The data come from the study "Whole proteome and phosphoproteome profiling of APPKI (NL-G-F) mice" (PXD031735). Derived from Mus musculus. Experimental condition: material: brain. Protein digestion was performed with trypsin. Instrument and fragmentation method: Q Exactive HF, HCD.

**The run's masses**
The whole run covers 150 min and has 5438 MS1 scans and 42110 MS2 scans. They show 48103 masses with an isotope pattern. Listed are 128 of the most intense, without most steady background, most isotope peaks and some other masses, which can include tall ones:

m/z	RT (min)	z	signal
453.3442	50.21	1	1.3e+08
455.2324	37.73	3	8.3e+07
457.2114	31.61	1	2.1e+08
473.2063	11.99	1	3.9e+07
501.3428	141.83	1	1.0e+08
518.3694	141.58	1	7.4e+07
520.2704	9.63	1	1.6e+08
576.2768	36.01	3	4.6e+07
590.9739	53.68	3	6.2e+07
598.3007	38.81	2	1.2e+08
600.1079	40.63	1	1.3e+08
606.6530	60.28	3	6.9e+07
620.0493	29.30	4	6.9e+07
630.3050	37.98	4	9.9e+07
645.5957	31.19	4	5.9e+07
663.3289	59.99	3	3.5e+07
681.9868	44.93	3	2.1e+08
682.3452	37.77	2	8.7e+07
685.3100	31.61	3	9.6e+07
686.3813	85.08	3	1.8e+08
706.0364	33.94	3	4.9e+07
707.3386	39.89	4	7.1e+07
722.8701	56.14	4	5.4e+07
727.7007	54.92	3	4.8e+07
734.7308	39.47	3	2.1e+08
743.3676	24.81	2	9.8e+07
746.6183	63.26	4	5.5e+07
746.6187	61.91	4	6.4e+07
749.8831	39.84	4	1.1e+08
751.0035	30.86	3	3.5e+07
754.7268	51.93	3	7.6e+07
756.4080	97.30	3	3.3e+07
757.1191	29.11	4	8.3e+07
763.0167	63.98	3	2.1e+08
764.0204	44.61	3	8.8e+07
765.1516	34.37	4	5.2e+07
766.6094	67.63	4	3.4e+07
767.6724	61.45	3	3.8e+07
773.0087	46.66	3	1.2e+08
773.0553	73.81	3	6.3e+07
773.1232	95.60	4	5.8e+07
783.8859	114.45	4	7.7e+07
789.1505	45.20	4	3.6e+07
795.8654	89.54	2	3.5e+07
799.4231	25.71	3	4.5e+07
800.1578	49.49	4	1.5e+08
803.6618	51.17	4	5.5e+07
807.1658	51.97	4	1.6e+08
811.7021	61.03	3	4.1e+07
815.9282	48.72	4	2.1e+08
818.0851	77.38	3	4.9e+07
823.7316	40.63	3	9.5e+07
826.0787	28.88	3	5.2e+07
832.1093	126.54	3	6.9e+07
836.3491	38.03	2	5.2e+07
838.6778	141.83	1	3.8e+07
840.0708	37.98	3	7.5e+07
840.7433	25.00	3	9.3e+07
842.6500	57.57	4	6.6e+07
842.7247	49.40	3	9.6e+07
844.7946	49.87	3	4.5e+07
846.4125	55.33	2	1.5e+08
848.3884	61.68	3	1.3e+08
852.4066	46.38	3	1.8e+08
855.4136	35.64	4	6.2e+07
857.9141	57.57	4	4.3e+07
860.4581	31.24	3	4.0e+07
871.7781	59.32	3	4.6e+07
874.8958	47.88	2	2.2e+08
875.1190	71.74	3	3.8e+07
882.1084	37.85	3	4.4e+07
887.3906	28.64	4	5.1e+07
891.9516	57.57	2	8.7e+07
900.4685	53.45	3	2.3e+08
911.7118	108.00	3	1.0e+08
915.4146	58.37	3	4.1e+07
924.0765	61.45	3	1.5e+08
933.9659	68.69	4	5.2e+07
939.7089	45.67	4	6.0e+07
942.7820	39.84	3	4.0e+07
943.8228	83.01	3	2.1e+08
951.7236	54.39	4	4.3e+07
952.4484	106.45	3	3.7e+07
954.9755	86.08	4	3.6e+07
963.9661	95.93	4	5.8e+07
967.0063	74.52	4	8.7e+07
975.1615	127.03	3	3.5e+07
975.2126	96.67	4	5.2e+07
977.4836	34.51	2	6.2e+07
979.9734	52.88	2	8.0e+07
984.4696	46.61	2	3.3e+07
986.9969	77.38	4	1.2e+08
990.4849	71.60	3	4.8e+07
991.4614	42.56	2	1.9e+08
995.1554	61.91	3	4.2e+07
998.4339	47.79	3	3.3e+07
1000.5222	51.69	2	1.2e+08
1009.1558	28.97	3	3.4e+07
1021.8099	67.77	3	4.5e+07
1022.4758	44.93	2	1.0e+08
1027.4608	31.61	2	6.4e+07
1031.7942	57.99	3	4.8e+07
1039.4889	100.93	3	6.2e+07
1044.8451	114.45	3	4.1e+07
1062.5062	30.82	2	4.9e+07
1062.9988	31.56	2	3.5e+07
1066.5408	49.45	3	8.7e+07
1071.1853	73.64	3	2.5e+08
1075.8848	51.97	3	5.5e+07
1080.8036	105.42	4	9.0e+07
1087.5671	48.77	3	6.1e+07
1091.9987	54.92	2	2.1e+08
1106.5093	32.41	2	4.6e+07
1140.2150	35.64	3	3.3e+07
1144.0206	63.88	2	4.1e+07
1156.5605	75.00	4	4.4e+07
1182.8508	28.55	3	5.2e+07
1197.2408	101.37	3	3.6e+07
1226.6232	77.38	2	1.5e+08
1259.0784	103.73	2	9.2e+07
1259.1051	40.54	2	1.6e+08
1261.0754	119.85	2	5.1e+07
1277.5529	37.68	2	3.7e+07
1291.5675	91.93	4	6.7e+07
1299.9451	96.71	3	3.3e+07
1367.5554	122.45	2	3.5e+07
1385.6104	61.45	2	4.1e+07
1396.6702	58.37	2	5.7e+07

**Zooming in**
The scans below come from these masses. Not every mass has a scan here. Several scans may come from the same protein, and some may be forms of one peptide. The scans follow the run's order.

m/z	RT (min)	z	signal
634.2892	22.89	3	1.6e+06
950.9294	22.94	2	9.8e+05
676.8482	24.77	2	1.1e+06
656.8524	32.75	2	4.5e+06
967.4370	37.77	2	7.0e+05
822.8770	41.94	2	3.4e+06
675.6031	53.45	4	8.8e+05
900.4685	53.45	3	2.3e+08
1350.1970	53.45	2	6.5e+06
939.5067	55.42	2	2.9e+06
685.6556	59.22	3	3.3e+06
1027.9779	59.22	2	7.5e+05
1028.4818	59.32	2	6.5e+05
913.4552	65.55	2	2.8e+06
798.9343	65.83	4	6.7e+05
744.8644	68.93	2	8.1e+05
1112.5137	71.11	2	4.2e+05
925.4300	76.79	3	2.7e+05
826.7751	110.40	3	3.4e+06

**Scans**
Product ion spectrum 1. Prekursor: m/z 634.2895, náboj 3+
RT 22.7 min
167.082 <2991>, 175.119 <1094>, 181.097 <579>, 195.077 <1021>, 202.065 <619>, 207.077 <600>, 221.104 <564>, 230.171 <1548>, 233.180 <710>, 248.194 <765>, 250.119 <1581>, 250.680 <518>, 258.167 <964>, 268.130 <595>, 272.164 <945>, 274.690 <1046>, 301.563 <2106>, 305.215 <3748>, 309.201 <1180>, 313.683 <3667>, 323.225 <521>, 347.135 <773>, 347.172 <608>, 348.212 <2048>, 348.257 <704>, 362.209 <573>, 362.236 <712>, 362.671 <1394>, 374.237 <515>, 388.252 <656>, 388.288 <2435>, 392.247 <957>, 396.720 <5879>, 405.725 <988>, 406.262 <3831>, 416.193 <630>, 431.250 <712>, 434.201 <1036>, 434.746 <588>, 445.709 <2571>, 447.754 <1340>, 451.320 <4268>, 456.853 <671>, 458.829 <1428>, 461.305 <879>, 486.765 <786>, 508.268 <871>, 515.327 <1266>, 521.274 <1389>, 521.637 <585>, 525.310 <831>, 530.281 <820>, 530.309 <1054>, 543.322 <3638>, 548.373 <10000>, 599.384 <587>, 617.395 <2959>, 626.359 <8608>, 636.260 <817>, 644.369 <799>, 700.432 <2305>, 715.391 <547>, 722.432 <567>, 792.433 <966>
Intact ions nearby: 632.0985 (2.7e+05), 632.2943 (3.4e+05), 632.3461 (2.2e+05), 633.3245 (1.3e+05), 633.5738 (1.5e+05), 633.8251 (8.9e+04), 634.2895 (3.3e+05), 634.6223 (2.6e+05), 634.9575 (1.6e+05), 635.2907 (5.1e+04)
Assignments: b2++ 272.164, y2++ 274.690, cleaved tag 305.215, y3-H3PO4++ 309.201, b3-H3PO4++ 313.683, b4-H3PO4++ 362.209, b3++ 362.671, b1+ 406.262, b5-H3PO4++ 445.709, y1+ 451.320, a2+ 515.327, b2-H2O+ 525.310, b2+ 543.322, y2+ 548.373, y3-H3PO4+ 617.395, b3-H3PO4+ 626.359
Peptide: (tmtpro)-THT(ph)PS(ph)PTS(ph)PK(tmtpro) (prob. 0.85); alternatively (tmtpro)-THT(ph)PSPT(ph)S(ph)PK(tmtpro) (prob. 0.10)
The peaks do not settle the modification site.
Source protein: Adenylyl cyclase-associated protein 2 (Cap2, Q9CYT6)

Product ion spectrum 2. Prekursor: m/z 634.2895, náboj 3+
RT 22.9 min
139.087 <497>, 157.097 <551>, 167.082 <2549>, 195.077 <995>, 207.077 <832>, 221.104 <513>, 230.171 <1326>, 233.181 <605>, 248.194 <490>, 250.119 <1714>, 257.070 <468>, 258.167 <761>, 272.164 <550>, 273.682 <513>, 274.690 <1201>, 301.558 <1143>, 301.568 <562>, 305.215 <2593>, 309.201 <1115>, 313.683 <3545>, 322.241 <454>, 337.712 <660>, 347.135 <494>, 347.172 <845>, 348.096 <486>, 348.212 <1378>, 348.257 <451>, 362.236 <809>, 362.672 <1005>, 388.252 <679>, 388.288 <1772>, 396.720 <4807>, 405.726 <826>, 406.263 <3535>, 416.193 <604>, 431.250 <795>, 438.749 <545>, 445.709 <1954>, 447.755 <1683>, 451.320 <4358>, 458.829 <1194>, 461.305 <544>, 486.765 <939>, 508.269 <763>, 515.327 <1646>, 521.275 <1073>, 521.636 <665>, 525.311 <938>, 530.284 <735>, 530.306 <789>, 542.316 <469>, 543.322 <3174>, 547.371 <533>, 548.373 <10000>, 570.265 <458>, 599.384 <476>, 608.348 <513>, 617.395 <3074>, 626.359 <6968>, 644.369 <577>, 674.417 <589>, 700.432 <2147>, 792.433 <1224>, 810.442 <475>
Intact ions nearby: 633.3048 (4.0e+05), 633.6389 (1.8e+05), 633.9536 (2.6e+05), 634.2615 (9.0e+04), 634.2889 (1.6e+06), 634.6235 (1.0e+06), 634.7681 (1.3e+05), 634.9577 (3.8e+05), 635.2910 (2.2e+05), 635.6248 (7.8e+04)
Assignments: b2++ 272.164, y2++ 274.690, cleaved tag 305.215, y3-H3PO4++ 309.201, b3-H3PO4++ 313.683, b3++ 362.672, b1+ 406.263, b5-H3PO4++ 445.709, y1+ 451.320, a2+ 515.327, b2-H2O+ 525.311, b2+ 543.322, y2+ 548.373, y3-H3PO4+ 617.395, b3-H3PO4+ 626.359
Peptide: (tmtpro)-THT(ph)PS(ph)PTS(ph)PK(tmtpro) (prob. 0.50); alternatively (tmtpro)-THT(ph)PSPT(ph)S(ph)PK(tmtpro) (prob. 0.45)
The peaks do not settle the modification site.
Source protein: Adenylyl cyclase-associated protein 2 (Cap2, Q9CYT6)

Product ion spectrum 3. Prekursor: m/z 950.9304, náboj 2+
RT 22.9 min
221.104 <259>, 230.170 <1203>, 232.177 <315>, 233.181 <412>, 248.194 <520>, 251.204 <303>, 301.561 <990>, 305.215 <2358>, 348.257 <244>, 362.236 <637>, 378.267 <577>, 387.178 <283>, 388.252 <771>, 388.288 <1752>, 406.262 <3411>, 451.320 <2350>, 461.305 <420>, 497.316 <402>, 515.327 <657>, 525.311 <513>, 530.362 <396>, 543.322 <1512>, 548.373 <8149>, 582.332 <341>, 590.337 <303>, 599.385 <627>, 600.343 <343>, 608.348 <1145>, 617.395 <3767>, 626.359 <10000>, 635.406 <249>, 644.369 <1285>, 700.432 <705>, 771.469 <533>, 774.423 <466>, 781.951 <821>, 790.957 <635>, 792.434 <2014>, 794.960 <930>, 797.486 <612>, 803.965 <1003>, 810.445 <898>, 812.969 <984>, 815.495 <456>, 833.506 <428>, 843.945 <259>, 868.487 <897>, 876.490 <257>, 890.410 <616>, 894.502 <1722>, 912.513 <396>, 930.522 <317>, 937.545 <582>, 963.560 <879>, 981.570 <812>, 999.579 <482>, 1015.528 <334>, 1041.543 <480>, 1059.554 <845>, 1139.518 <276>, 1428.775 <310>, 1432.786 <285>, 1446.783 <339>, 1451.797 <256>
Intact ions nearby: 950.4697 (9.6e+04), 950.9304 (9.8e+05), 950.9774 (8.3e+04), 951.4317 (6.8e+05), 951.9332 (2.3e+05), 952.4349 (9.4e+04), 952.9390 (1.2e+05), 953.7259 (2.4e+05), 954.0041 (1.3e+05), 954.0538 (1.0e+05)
Same neutral mass as scan 1, in a different charge state and at about the same time. Shared peaks include that scan's b1+, b2+, y1+ and y2+.
Assignments: cleaved tag 305.215, a1+ 378.267, b1+ 406.262, y1+ 451.320, a2+ 515.327, b2-H2O+ 525.311, y2-H2O+ 530.362, b2+ 543.322, y2+ 548.373, y3-H3PO4+ 617.395, b3-H3PO4+ 626.359, y5-H3PO4+ 815.495, b5-H3PO4+ 890.410
Peptide: (tmtpro)-THT(ph)PS(ph)PTS(ph)PK(tmtpro) (prob. 0.60); alternatively (tmtpro)-THT(ph)PS(ph)PT(ph)SPK(tmtpro) (prob. 0.25); alternatively (tmtpro)-THTPS(ph)PT(ph)S(ph)PK(tmtpro) (prob. 0.10)
The peaks do not settle the modification site.
Source protein: Adenylyl cyclase-associated protein 2 (Cap2, Q9CYT6)

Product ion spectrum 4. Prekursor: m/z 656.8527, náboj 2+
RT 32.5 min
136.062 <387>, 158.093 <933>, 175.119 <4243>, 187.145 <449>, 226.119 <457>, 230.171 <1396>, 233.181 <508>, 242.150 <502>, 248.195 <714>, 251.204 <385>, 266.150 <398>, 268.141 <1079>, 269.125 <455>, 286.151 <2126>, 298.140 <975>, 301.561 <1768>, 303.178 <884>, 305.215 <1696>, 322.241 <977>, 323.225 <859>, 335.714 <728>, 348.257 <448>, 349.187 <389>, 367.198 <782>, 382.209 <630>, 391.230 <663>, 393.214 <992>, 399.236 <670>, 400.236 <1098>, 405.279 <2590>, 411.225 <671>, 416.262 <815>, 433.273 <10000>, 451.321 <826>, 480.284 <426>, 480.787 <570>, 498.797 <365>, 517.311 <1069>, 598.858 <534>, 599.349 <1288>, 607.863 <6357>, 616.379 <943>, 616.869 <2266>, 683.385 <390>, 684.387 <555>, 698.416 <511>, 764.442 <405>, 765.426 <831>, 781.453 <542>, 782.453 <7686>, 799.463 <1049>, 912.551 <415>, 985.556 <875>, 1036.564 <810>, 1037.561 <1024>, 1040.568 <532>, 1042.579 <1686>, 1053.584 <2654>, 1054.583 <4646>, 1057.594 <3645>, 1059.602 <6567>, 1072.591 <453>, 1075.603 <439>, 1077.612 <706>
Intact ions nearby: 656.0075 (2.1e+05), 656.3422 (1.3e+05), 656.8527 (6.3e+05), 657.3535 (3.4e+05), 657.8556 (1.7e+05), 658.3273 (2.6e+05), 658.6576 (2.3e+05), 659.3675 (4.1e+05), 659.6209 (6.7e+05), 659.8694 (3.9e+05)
Assignments: y1-NH3+ 158.093, y1+ 175.119, int(LQ) 242.150, y2-NH3+ 286.151, y2+ 303.178, cleaved tag 305.215, y3-NH3+ 399.236, a1+ 405.279, y3+ 416.262, b1+ 433.273, y4+ 517.311, b3-H3PO4+ 599.349, p-H3PO4++ 607.863, y5+ 616.379, b4-H3PO4+ 698.416, y7-H3PO4+ 782.453, b5-H3PO4+ 799.463, b6-H3PO4+ 912.551
Peptide: (tmtpro)-QPS(ph)VTLQR (prob. 0.99)
Source protein: Disks large homolog 2 (Dlg2, Q91XM9)

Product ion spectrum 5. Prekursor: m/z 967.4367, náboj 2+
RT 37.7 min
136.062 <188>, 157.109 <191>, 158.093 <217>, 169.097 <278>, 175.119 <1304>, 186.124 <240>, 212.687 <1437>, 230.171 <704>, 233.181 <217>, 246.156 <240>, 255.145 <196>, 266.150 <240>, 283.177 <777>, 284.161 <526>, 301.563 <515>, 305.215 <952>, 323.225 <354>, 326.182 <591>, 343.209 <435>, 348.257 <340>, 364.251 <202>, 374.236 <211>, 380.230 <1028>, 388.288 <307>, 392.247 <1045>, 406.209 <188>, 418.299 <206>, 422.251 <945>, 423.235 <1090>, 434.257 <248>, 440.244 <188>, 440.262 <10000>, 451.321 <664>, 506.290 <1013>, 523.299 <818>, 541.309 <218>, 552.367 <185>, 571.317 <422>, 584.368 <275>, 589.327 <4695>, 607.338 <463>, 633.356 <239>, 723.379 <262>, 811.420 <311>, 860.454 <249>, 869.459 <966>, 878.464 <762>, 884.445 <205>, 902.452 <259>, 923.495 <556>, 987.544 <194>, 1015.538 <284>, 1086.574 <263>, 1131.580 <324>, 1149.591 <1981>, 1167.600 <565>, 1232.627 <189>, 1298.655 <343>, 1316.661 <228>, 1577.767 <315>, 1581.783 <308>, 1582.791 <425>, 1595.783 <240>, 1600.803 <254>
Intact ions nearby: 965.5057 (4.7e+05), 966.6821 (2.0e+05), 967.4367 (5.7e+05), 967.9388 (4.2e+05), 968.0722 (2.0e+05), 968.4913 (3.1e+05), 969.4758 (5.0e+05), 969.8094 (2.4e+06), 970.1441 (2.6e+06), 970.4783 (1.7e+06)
Assignments: y1-H2O+ 157.109, y1-NH3+ 158.093, int(PA) 169.097, y1+ 175.119, y2+ 246.156, int(PPA) 266.150, cleaved tag 305.215, y3-NH3+ 326.182, y3+ 343.209, a1+ 364.251, b1+ 392.247, y4-H2O+ 422.251, y4-NH3+ 423.235, y4+ 440.262, b2+ 506.290, y5-H3PO4+ 523.299, b3-H3PO4+ 589.327, y7-H3PO4+ 723.379, b6-H3PO4+ 902.452, y9-H3PO4+ 923.495, b7-H3PO4+ 1015.538, b8-H3PO4+ 1086.574, y11-H3PO4+ 1149.591
Peptide: (tmtpro)-SNT(ph)PESIAET(ph)PPAR (prob. 0.99)
Source protein: Insulin receptor substrate 2 (Irs2, P81122)

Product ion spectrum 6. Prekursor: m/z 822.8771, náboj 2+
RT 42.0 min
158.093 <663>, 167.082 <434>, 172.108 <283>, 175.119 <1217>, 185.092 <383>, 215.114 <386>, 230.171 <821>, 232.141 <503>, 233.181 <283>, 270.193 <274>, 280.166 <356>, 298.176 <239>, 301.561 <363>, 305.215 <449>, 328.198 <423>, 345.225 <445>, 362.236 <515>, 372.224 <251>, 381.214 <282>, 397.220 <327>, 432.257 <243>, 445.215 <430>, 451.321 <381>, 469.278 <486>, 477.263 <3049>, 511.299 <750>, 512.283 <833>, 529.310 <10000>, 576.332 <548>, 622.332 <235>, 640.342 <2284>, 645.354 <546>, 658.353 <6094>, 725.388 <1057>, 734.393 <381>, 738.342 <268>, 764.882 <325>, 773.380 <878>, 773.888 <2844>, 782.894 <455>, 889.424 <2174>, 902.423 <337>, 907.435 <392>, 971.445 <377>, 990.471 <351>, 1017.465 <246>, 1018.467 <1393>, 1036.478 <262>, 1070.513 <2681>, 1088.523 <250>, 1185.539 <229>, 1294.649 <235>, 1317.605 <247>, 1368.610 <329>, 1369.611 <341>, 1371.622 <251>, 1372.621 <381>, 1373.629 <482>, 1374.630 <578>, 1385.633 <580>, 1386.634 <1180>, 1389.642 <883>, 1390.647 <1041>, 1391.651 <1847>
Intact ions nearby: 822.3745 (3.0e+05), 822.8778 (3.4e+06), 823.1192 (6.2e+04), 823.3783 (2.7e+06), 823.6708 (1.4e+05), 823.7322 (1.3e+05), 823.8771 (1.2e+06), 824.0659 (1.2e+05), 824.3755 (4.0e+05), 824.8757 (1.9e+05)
Assignments: y1-NH3+ 158.093, int(PS-H2O) 167.082, y1+ 175.119, int(PS) 185.092, y2-NH3+ 215.114, y2+ 232.141, int(PSL-H2O) 280.166, int(PSL) 298.176, cleaved tag 305.215, y3-NH3+ 328.198, y3+ 345.225, b1+ 362.236, y4+ 432.257, b2+ 477.263, y5-H2O+ 511.299, y5-NH3+ 512.283, y5+ 529.310, b3+ 576.332, y6-H2O+ 640.342, b4-H3PO4+ 645.354, y6+ 658.353, y7+ 773.380, p-H3PO4++ 773.888, b6-H3PO4+ 889.424, y8+ 902.423, y9-H3PO4+ 971.445, b7-H3PO4+ 1018.467, y10-H3PO4+ 1070.513, y11-H3PO4+ 1185.539
Peptide: (tmtpro)-GDVS(ph)EDEPSLGR (prob. 0.99)
Source protein: mRNA cap guanine-N(7) methyltransferase (Rnmt, Q9D0L8)

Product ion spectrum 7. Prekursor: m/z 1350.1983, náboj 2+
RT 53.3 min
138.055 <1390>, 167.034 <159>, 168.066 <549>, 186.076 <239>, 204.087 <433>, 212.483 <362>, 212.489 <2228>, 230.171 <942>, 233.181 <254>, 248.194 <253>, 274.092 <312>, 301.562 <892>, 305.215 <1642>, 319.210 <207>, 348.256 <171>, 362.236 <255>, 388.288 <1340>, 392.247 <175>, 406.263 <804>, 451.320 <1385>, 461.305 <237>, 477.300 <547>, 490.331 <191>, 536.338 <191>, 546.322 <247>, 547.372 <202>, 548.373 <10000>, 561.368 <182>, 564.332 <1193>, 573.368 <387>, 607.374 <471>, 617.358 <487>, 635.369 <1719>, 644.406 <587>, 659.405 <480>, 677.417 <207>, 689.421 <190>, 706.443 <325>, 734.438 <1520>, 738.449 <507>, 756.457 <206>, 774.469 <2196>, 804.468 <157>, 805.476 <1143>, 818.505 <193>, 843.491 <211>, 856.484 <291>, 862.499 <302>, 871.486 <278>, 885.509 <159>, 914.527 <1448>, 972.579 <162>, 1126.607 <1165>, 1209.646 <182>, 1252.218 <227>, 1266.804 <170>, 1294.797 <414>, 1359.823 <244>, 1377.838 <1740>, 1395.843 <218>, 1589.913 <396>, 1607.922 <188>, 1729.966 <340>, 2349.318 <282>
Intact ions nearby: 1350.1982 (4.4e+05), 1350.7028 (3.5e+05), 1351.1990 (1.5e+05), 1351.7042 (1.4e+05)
Assignments: cleaved tag 305.215, b1+ 406.263, y1+ 451.320, b2+ 477.300, int(GK(tmtpro)) 490.331, a3+ 536.338, b3-H2O+ 546.322, y2+ 548.373, int(AGK(tmtpro)) 561.368, b3+ 564.332, a4+ 607.374, b4-H2O+ 617.358, b4+ 635.369, y3-H2O+ 659.405, y3+ 677.417, b9-H3PO4++ 689.421, a5+ 706.443, b5+ 734.438, y4-H2O+ 756.457, y4+ 774.469, b6+ 805.476, y5-H3PO4+ 843.491, b7+ 862.499, y6-H3PO4+ 914.527, y8-H3PO4+ 1126.607, a8+ 1266.804, b8+ 1294.797, b9-H3PO4+ 1377.838, b11-H3PO4+ 1589.913
Peptide: (tmtpro)-TASAVAGK(tmtpro)T(ph)PDAS(ph)PEPK(tmtpro) (prob. 0.99)
Source protein: 26S proteasome non-ATPase regulatory subunit 1 (Psmd1, Q3TXS7)

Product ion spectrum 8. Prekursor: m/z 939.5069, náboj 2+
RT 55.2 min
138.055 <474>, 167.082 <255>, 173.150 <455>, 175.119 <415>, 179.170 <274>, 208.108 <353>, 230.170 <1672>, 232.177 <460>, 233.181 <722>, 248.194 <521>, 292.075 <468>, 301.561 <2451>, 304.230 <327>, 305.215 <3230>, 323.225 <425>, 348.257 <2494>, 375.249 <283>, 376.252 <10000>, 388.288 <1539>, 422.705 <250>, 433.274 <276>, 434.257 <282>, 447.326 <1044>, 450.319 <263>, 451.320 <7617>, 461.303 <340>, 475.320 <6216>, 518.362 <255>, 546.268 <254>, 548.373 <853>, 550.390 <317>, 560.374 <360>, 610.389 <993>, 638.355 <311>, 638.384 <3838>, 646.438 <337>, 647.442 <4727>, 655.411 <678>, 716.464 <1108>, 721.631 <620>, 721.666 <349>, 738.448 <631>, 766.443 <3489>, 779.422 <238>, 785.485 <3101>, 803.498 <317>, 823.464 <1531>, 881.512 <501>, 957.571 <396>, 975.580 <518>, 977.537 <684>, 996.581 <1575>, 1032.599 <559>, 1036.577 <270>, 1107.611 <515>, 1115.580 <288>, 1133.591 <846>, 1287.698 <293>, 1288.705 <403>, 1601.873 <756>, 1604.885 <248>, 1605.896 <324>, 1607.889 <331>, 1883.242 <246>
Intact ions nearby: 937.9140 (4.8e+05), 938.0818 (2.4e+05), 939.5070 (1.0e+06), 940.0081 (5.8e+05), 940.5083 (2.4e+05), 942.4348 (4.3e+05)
Assignments: cleaved tag 305.215, a1+ 348.257, b1+ 376.252, a2+ 447.326, y1+ 451.320, b2+ 475.320, y2+ 550.390, a3+ 610.389, b3+ 638.384, y3+ 647.442, y4-H3PO4+ 716.464, a4+ 738.448, b4+ 766.443, y5-H3PO4+ 803.498, b5+ 823.464, y7-H3PO4+ 957.571, b7+ 977.537, b9-H3PO4+ 1133.591
Peptide: (tmtpro)-AVYQGPGSS(ph)PVK(tmtpro) (prob. 0.95)
Source protein: Catechol O-methyltransferase (Comt, O88587)

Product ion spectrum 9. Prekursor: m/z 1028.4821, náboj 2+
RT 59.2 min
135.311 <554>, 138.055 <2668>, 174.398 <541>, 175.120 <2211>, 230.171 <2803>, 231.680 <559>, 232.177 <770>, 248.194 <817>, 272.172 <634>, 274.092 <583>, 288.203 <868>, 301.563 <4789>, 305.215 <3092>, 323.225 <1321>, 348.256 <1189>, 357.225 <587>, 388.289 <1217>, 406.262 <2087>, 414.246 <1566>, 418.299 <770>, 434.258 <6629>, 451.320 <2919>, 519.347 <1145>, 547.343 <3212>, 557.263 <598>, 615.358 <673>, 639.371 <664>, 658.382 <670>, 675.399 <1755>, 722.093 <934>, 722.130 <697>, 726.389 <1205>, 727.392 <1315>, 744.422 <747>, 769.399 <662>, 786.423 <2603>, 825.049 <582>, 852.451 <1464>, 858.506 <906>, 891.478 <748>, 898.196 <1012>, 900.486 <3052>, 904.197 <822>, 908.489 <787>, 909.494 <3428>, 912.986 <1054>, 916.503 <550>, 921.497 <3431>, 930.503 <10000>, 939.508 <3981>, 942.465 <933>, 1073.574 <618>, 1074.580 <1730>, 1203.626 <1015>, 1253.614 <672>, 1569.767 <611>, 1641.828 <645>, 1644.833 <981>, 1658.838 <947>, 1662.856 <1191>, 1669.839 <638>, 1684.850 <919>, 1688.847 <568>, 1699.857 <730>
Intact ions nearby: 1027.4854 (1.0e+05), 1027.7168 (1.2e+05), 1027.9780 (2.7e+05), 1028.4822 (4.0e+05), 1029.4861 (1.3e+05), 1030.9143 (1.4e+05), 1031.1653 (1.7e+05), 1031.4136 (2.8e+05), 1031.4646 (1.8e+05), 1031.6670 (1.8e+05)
Assignments: y1+ 175.120, y2+ 288.203, cleaved tag 305.215, y3-H3PO4+ 357.225, a1+ 406.262, y4-H3PO4+ 414.246, b1+ 434.258, a2+ 519.347, b2+ 547.343, b3+ 675.399, b4-H3PO4+ 744.422, y7-H3PO4+ 786.423, b7-H3PO4+ 1073.574, b7-H3PO4+ 13C 1074.580
Peptide: (tmtpro)-EIQS(ph)ITDESRGS(ph)IR selected as M+1 (prob. 0.45); alternatively (tmtpro)-EIQSIT(ph)DESRGS(ph)IR selected as M+1 (prob. 0.20)
The peaks do not settle the modification site.
Source protein: Solute carrier family 12 member 5 (Slc12a5, Q91V14), if the peptide is right

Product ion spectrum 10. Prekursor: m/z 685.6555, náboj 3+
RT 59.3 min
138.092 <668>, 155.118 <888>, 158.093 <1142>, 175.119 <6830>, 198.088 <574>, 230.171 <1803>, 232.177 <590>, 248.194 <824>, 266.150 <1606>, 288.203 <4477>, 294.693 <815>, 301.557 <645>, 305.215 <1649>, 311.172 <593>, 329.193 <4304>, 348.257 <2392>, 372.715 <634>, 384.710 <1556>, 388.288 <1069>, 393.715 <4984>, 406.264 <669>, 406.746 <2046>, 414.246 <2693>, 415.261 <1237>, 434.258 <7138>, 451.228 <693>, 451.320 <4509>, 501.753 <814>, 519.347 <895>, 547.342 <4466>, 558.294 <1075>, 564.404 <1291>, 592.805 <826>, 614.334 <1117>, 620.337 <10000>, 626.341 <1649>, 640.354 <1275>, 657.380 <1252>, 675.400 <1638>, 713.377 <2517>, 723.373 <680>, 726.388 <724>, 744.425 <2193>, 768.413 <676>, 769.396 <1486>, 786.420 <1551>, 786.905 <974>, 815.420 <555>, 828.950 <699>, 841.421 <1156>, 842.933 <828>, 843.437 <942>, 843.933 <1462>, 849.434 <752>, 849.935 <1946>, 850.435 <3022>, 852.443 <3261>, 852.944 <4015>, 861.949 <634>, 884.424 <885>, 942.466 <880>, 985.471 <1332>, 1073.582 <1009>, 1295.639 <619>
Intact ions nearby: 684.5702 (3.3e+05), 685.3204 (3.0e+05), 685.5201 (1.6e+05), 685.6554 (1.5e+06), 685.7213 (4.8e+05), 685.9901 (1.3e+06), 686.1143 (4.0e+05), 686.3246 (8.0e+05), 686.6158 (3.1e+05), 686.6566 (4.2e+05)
Assignments: y1-NH3+ 158.093, y1+ 175.119, y2+ 288.203, cleaved tag 305.215, y6-H3PO4++ 329.193, y7-H3PO4++ 393.715, a1+ 406.264, y4-H3PO4+ 414.246, b1+ 434.258, y8-H3PO4++ 451.228, y9-H3PO4++ 501.753, a2+ 519.347, b2+ 547.342, y10-H3PO4++ 558.294, b3+ 675.400, b4-H3PO4+ 744.425, y7-H3PO4+ 786.420, b7-H3PO4+ 1073.582
Peptide: (tmtpro)-EIQS(ph)ITDESRGS(ph)IR (prob. 0.90); alternatively (tmtpro)-EIQS(ph)ITDES(ph)RGSIR (prob. 0.05)
The peaks do not settle the modification site.
Source protein: Solute carrier family 12 member 5 (Slc12a5, Q91V14)

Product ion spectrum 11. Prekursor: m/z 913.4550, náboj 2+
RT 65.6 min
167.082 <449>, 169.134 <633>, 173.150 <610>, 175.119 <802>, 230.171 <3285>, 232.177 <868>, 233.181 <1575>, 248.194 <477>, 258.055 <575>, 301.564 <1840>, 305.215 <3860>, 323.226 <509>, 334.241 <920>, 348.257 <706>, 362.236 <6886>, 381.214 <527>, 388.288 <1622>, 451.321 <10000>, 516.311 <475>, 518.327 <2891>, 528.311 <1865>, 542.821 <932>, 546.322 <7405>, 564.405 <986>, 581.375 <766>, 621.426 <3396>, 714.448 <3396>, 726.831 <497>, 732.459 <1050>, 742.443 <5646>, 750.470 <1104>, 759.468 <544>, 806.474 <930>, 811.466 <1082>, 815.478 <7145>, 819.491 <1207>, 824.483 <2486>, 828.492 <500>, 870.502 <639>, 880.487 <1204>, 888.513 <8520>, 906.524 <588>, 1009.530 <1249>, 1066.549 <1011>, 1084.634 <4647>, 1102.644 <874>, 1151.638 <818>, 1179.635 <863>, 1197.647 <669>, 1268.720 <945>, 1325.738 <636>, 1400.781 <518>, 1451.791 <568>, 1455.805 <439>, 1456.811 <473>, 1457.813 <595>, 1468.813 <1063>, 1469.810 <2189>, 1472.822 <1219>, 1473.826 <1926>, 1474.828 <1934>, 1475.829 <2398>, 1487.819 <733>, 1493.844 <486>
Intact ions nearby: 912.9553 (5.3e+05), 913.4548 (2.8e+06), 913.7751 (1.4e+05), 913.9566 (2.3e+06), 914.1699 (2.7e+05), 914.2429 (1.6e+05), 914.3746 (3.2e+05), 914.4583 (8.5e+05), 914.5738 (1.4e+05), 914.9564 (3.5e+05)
Assignments: cleaved tag 305.215, a1+ 334.241, b1+ 362.236, int(PSPV) 381.214, y1+ 451.321, a3+ 518.327, b3-H2O+ 528.311, b3+ 546.322, y2+ 564.405, y3+ 621.426, a5+ 714.448, y4-H2O+ 732.459, b5+ 742.443, y4+ 750.470, b6-H3PO4+ 811.466, y5-H3PO4+ 819.491
Peptide: (tmtpro)-GPSPVS(ph)S(ph)EGIK(tmtpro) (prob. 0.70); alternatively (tmtpro)-GPS(ph)PVSS(ph)EGIK(tmtpro) (prob. 0.30)
The peaks do not settle the modification site.
Source protein: Solute carrier family 12 member 5 (Slc12a5, Q91V14)

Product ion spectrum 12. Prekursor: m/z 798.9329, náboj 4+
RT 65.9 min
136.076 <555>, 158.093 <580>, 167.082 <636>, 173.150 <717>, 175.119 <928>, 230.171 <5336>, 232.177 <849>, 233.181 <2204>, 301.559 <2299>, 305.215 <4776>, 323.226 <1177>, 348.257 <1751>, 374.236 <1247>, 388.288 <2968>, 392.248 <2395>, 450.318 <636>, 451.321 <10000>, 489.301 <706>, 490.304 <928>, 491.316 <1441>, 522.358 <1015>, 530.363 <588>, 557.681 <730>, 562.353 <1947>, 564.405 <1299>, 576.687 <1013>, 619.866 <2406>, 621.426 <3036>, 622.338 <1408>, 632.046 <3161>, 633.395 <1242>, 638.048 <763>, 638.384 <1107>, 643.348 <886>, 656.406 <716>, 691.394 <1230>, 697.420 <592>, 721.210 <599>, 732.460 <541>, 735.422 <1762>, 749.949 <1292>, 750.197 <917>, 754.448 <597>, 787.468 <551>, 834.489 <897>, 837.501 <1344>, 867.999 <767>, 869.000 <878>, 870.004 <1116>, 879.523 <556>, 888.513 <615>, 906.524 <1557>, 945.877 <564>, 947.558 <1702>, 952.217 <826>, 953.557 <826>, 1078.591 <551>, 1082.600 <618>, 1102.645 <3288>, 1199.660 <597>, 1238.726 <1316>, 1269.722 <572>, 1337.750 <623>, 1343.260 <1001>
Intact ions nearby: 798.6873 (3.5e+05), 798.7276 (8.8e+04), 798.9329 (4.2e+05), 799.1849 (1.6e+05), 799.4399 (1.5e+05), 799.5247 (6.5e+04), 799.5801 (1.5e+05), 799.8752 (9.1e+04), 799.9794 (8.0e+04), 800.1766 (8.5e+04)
Assignments: cleaved tag 305.215, b1+ 392.248, y1+ 451.321, b2+ 491.316, b7+++ 557.681, b3+ 562.353, y2+ 564.405, b8+++ 576.687, b6++ 619.866, y3+ 621.426, int(AEK(tmtpro)) 633.395, b4+ 691.394, y4-H2O+ 732.460, y5+ 837.501, y6-H3PO4+ 906.524, b10-H3PO4++ 947.558, y8-H3PO4+ 1102.645, b6+ 1238.726
Peptide: (tmtpro)-SVAEK(tmtpro)N(deam)K(tmtpro)GPS(ph)PVS(ph)SEGIK(tmtpro) selected as M+1 (prob. 0.90)
Source protein: Solute carrier family 12 member 5 (Slc12a5, Q91V14)

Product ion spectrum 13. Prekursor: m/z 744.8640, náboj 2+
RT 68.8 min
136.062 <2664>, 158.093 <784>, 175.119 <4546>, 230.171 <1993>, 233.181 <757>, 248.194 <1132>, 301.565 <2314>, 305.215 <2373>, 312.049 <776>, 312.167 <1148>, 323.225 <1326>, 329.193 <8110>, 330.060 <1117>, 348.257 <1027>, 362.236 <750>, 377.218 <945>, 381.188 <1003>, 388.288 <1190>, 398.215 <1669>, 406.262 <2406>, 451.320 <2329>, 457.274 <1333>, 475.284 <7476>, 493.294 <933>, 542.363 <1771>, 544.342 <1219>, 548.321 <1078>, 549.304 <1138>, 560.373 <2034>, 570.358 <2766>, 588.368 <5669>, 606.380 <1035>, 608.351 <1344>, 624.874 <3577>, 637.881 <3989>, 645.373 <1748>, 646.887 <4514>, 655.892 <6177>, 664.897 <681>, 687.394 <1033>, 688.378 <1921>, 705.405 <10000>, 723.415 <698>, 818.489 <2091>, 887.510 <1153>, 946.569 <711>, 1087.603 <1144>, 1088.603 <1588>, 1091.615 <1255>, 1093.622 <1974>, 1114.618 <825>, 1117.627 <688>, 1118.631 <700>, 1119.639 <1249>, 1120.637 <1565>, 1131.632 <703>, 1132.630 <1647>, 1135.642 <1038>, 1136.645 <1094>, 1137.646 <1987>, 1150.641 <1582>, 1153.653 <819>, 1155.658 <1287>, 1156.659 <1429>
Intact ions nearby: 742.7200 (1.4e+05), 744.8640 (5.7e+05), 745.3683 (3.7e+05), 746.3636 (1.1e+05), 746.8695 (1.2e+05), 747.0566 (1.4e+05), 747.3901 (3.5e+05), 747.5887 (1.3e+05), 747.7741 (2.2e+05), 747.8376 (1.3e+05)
Assignments: y1-NH3+ 158.093, y1+ 175.119, cleaved tag 305.215, y3-NH3+ 312.167, y3+ 329.193, y4-H3PO4+ 398.215, b1+ 406.262, b2-H3PO4+ 475.284, b3-H3PO4+ 588.368, y6-H3PO4+ 608.351, y7-H3PO4+ 705.405, y8-H3PO4+ 818.489
Peptide: (tmtpro)-TS(ph)LPPIS(ph)PGR (prob. 0.99)
Source protein: Disks large homolog 2 (Dlg2, Q91XM9)

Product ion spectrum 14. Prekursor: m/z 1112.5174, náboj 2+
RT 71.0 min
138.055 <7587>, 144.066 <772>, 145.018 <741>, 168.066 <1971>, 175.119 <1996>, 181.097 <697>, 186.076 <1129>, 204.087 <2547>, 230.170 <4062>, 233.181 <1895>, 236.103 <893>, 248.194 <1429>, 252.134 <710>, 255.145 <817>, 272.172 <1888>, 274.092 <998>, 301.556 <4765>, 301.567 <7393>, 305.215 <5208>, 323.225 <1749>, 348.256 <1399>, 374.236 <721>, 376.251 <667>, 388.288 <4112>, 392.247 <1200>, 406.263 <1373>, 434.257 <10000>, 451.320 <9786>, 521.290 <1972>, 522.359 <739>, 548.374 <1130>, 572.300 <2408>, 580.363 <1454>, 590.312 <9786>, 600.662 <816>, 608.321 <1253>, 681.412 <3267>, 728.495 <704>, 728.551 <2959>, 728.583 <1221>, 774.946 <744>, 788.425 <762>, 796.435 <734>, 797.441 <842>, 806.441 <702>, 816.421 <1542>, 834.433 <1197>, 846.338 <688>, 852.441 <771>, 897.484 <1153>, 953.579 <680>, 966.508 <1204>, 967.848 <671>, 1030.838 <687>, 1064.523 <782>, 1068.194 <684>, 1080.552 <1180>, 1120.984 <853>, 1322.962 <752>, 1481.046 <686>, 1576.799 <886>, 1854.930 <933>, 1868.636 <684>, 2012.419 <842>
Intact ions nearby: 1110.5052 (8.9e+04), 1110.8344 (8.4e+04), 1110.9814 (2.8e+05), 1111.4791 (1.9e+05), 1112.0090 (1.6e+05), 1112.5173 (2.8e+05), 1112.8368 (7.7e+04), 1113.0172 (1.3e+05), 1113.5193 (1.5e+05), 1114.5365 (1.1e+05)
Assignments: cleaved tag 305.215, a1+ 406.263, b1+ 434.257, y1+ 451.320, b2+ 521.290, y2+ 580.363, b3-H3PO4+ 590.312, y3+ 681.412, y4+ 796.435, y4+ 13C 797.441, b5-H3PO4+ 834.433, y5+ 897.484, y6-H3PO4+ 966.508, y7-H3PO4+ 1080.552
Peptide: (tmtpro)-ESS(ph)PFINS(ph)TDTEK(tmtpro) selected as M+1 (prob. 0.85)
Source protein: Solute carrier family 12 member 5 (Slc12a5, Q91V14)

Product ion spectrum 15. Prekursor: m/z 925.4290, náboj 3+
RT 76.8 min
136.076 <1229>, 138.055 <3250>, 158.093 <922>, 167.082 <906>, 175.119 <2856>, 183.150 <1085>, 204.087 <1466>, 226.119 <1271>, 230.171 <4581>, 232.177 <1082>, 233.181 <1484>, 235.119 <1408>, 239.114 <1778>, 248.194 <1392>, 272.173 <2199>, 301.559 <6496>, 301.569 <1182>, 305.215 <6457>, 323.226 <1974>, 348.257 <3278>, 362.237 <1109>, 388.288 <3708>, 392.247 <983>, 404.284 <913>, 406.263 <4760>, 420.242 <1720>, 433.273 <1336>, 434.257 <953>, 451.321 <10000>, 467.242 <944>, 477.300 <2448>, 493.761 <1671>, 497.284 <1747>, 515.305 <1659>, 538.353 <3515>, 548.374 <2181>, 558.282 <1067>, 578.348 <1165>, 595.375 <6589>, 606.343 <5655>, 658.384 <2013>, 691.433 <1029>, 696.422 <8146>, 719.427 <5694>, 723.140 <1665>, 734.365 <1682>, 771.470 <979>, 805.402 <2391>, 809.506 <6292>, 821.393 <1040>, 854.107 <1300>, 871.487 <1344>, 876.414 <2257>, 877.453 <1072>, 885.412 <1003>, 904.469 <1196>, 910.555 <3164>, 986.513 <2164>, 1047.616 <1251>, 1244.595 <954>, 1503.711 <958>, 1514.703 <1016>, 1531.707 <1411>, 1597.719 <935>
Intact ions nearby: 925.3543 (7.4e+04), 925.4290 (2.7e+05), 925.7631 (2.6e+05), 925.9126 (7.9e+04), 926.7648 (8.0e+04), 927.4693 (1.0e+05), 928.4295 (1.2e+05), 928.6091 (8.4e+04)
Assignments: cleaved tag 305.215, b1+ 406.263, y1+ 451.321, b2+ 477.300, y7-H2O++ 515.305, y2+ 538.353, a3+ 578.348, y3+ 595.375, b3+ 606.343, a4+ 691.433, y4+ 696.422, b4+ 719.427, y5+ 809.506, y6+ 910.555, y7+ 1047.616
Peptide: (tmtpro)-TAELS(ph)T(ph)DEEEGTHTLTGSK(tmtpro) (prob. 0.45); alternatively (tmtpro)-TAELST(ph)DEEEGT(ph)HTLTGSK(tmtpro) (prob. 0.25); alternatively (tmtpro)-TAELS(ph)TDEEEGT(ph)HTLTGSK(tmtpro) (prob. 0.25)
The peaks do not settle the modification site.
Source protein: Intron Large complex component GCFC2 (Gcfc2, Q8BKT3)

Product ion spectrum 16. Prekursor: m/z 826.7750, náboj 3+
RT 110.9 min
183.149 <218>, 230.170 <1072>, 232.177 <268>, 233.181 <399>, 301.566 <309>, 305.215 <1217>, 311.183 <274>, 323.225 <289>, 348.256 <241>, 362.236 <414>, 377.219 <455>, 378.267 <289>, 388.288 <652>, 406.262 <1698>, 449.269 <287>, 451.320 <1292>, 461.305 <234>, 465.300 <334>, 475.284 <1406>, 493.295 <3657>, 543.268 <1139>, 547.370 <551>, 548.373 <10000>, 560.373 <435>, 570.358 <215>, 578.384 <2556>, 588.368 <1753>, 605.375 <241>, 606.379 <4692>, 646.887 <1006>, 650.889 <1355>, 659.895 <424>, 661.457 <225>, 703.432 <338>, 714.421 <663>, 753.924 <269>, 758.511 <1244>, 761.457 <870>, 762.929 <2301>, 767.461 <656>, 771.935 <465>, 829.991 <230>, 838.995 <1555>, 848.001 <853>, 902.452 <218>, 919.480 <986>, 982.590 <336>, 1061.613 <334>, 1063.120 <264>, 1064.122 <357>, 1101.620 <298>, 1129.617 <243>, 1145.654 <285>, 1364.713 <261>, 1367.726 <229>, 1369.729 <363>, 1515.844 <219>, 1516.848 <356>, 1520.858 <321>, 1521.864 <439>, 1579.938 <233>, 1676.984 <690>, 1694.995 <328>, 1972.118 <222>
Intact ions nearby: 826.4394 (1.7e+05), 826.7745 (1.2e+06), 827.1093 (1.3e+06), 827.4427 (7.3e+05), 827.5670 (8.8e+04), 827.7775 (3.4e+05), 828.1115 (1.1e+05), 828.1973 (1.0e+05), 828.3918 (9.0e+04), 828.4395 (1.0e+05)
Assignments: cleaved tag 305.215, int(PGR) 311.183, a1+ 378.267, b1+ 406.262, y1+ 451.320, a2+ 465.300, b2-H2O+ 475.284, b2+ 493.295, y2+ 548.373, a3+ 578.384, b3-H2O+ 588.368, b3+ 606.379, b10-H3PO4++ 646.887, y9-H3PO4++ 650.889, y3+ 661.457, b4+ 703.432, y4+ 758.511, b7-H3PO4+ 982.590
Peptide: (tmtpro)-TSLPPIS(ph)PGRYS(ph)PIPK(tmtpro) (prob. 0.98)
Source protein: Disks large homolog 2 (Dlg2, Q91XM9)

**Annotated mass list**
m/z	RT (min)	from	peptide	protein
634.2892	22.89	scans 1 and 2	(tmtpro)-THT(ph)PS(ph)PTS(ph)PK(tmtpro) (site uncertain)	Cap2
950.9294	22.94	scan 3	(tmtpro)-THT(ph)PS(ph)PTS(ph)PK(tmtpro) (site uncertain)	Cap2
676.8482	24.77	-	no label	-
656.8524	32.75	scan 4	(tmtpro)-QPS(ph)VTLQR	Dlg2
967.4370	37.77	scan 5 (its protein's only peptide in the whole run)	(tmtpro)-SNT(ph)PESIAET(ph)PPAR	Irs2 (rests on one peptide)
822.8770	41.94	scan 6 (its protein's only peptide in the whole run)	(tmtpro)-GDVS(ph)EDEPSLGR	Rnmt (rests on one peptide)
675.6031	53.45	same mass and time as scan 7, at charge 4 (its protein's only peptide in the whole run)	(tmtpro)-TASAVAGK(tmtpro)T(ph)PDAS(ph)PEPK(tmtpro)	Psmd1 (rests on one peptide)
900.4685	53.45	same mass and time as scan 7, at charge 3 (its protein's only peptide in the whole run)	(tmtpro)-TASAVAGK(tmtpro)T(ph)PDAS(ph)PEPK(tmtpro)	Psmd1 (rests on one peptide)
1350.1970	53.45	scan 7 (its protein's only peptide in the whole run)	(tmtpro)-TASAVAGK(tmtpro)T(ph)PDAS(ph)PEPK(tmtpro)	Psmd1 (rests on one peptide)
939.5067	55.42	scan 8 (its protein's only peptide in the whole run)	(tmtpro)-AVYQGPGSS(ph)PVK(tmtpro)	Comt (rests on one peptide)
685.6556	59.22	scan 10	(tmtpro)-EIQS(ph)ITDESRGS(ph)IR (site uncertain)	Slc12a5
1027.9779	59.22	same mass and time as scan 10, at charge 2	(tmtpro)-EIQS(ph)ITDESRGS(ph)IR (site uncertain)	Slc12a5
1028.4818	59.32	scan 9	(tmtpro)-EIQS(ph)ITDESRGS(ph)IR selected as M+1 (only a guess)	Slc12a5, if the peptide is right
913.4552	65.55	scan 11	(tmtpro)-GPSPVS(ph)S(ph)EGIK(tmtpro) (site uncertain)	Slc12a5
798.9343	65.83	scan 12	(tmtpro)-SVAEK(tmtpro)N(deam)K(tmtpro)GPS(ph)PVS(ph)SEGIK(tmtpro) selected as M+1	Slc12a5
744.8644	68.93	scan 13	(tmtpro)-TS(ph)LPPIS(ph)PGR	Dlg2
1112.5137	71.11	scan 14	(tmtpro)-ESS(ph)PFINS(ph)TDTEK(tmtpro) selected as M+1	Slc12a5
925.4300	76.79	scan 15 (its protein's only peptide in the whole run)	(tmtpro)-TAELS(ph)T(ph)DEEEGTHTLTGSK(tmtpro) (site uncertain)	Gcfc2 (rests on one peptide)
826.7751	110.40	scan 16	(tmtpro)-TSLPPIS(ph)PGRYS(ph)PIPK(tmtpro)	Dlg2

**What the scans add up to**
- Scans 4, 13 and 16: 3 peptides of Disks large homolog 2 (Dlg2, Q91XM9). These scans cover residues 317-332 and 404-411 of its 852 residues.
- Scans 10, 11, 12 and 14: 4 peptides of Solute carrier family 12 member 5 (Slc12a5, Q91V14). These scans cover residues 47-59, 952-965 and 1035-1052 of its 1138 residues. Scan 9 may belong here too.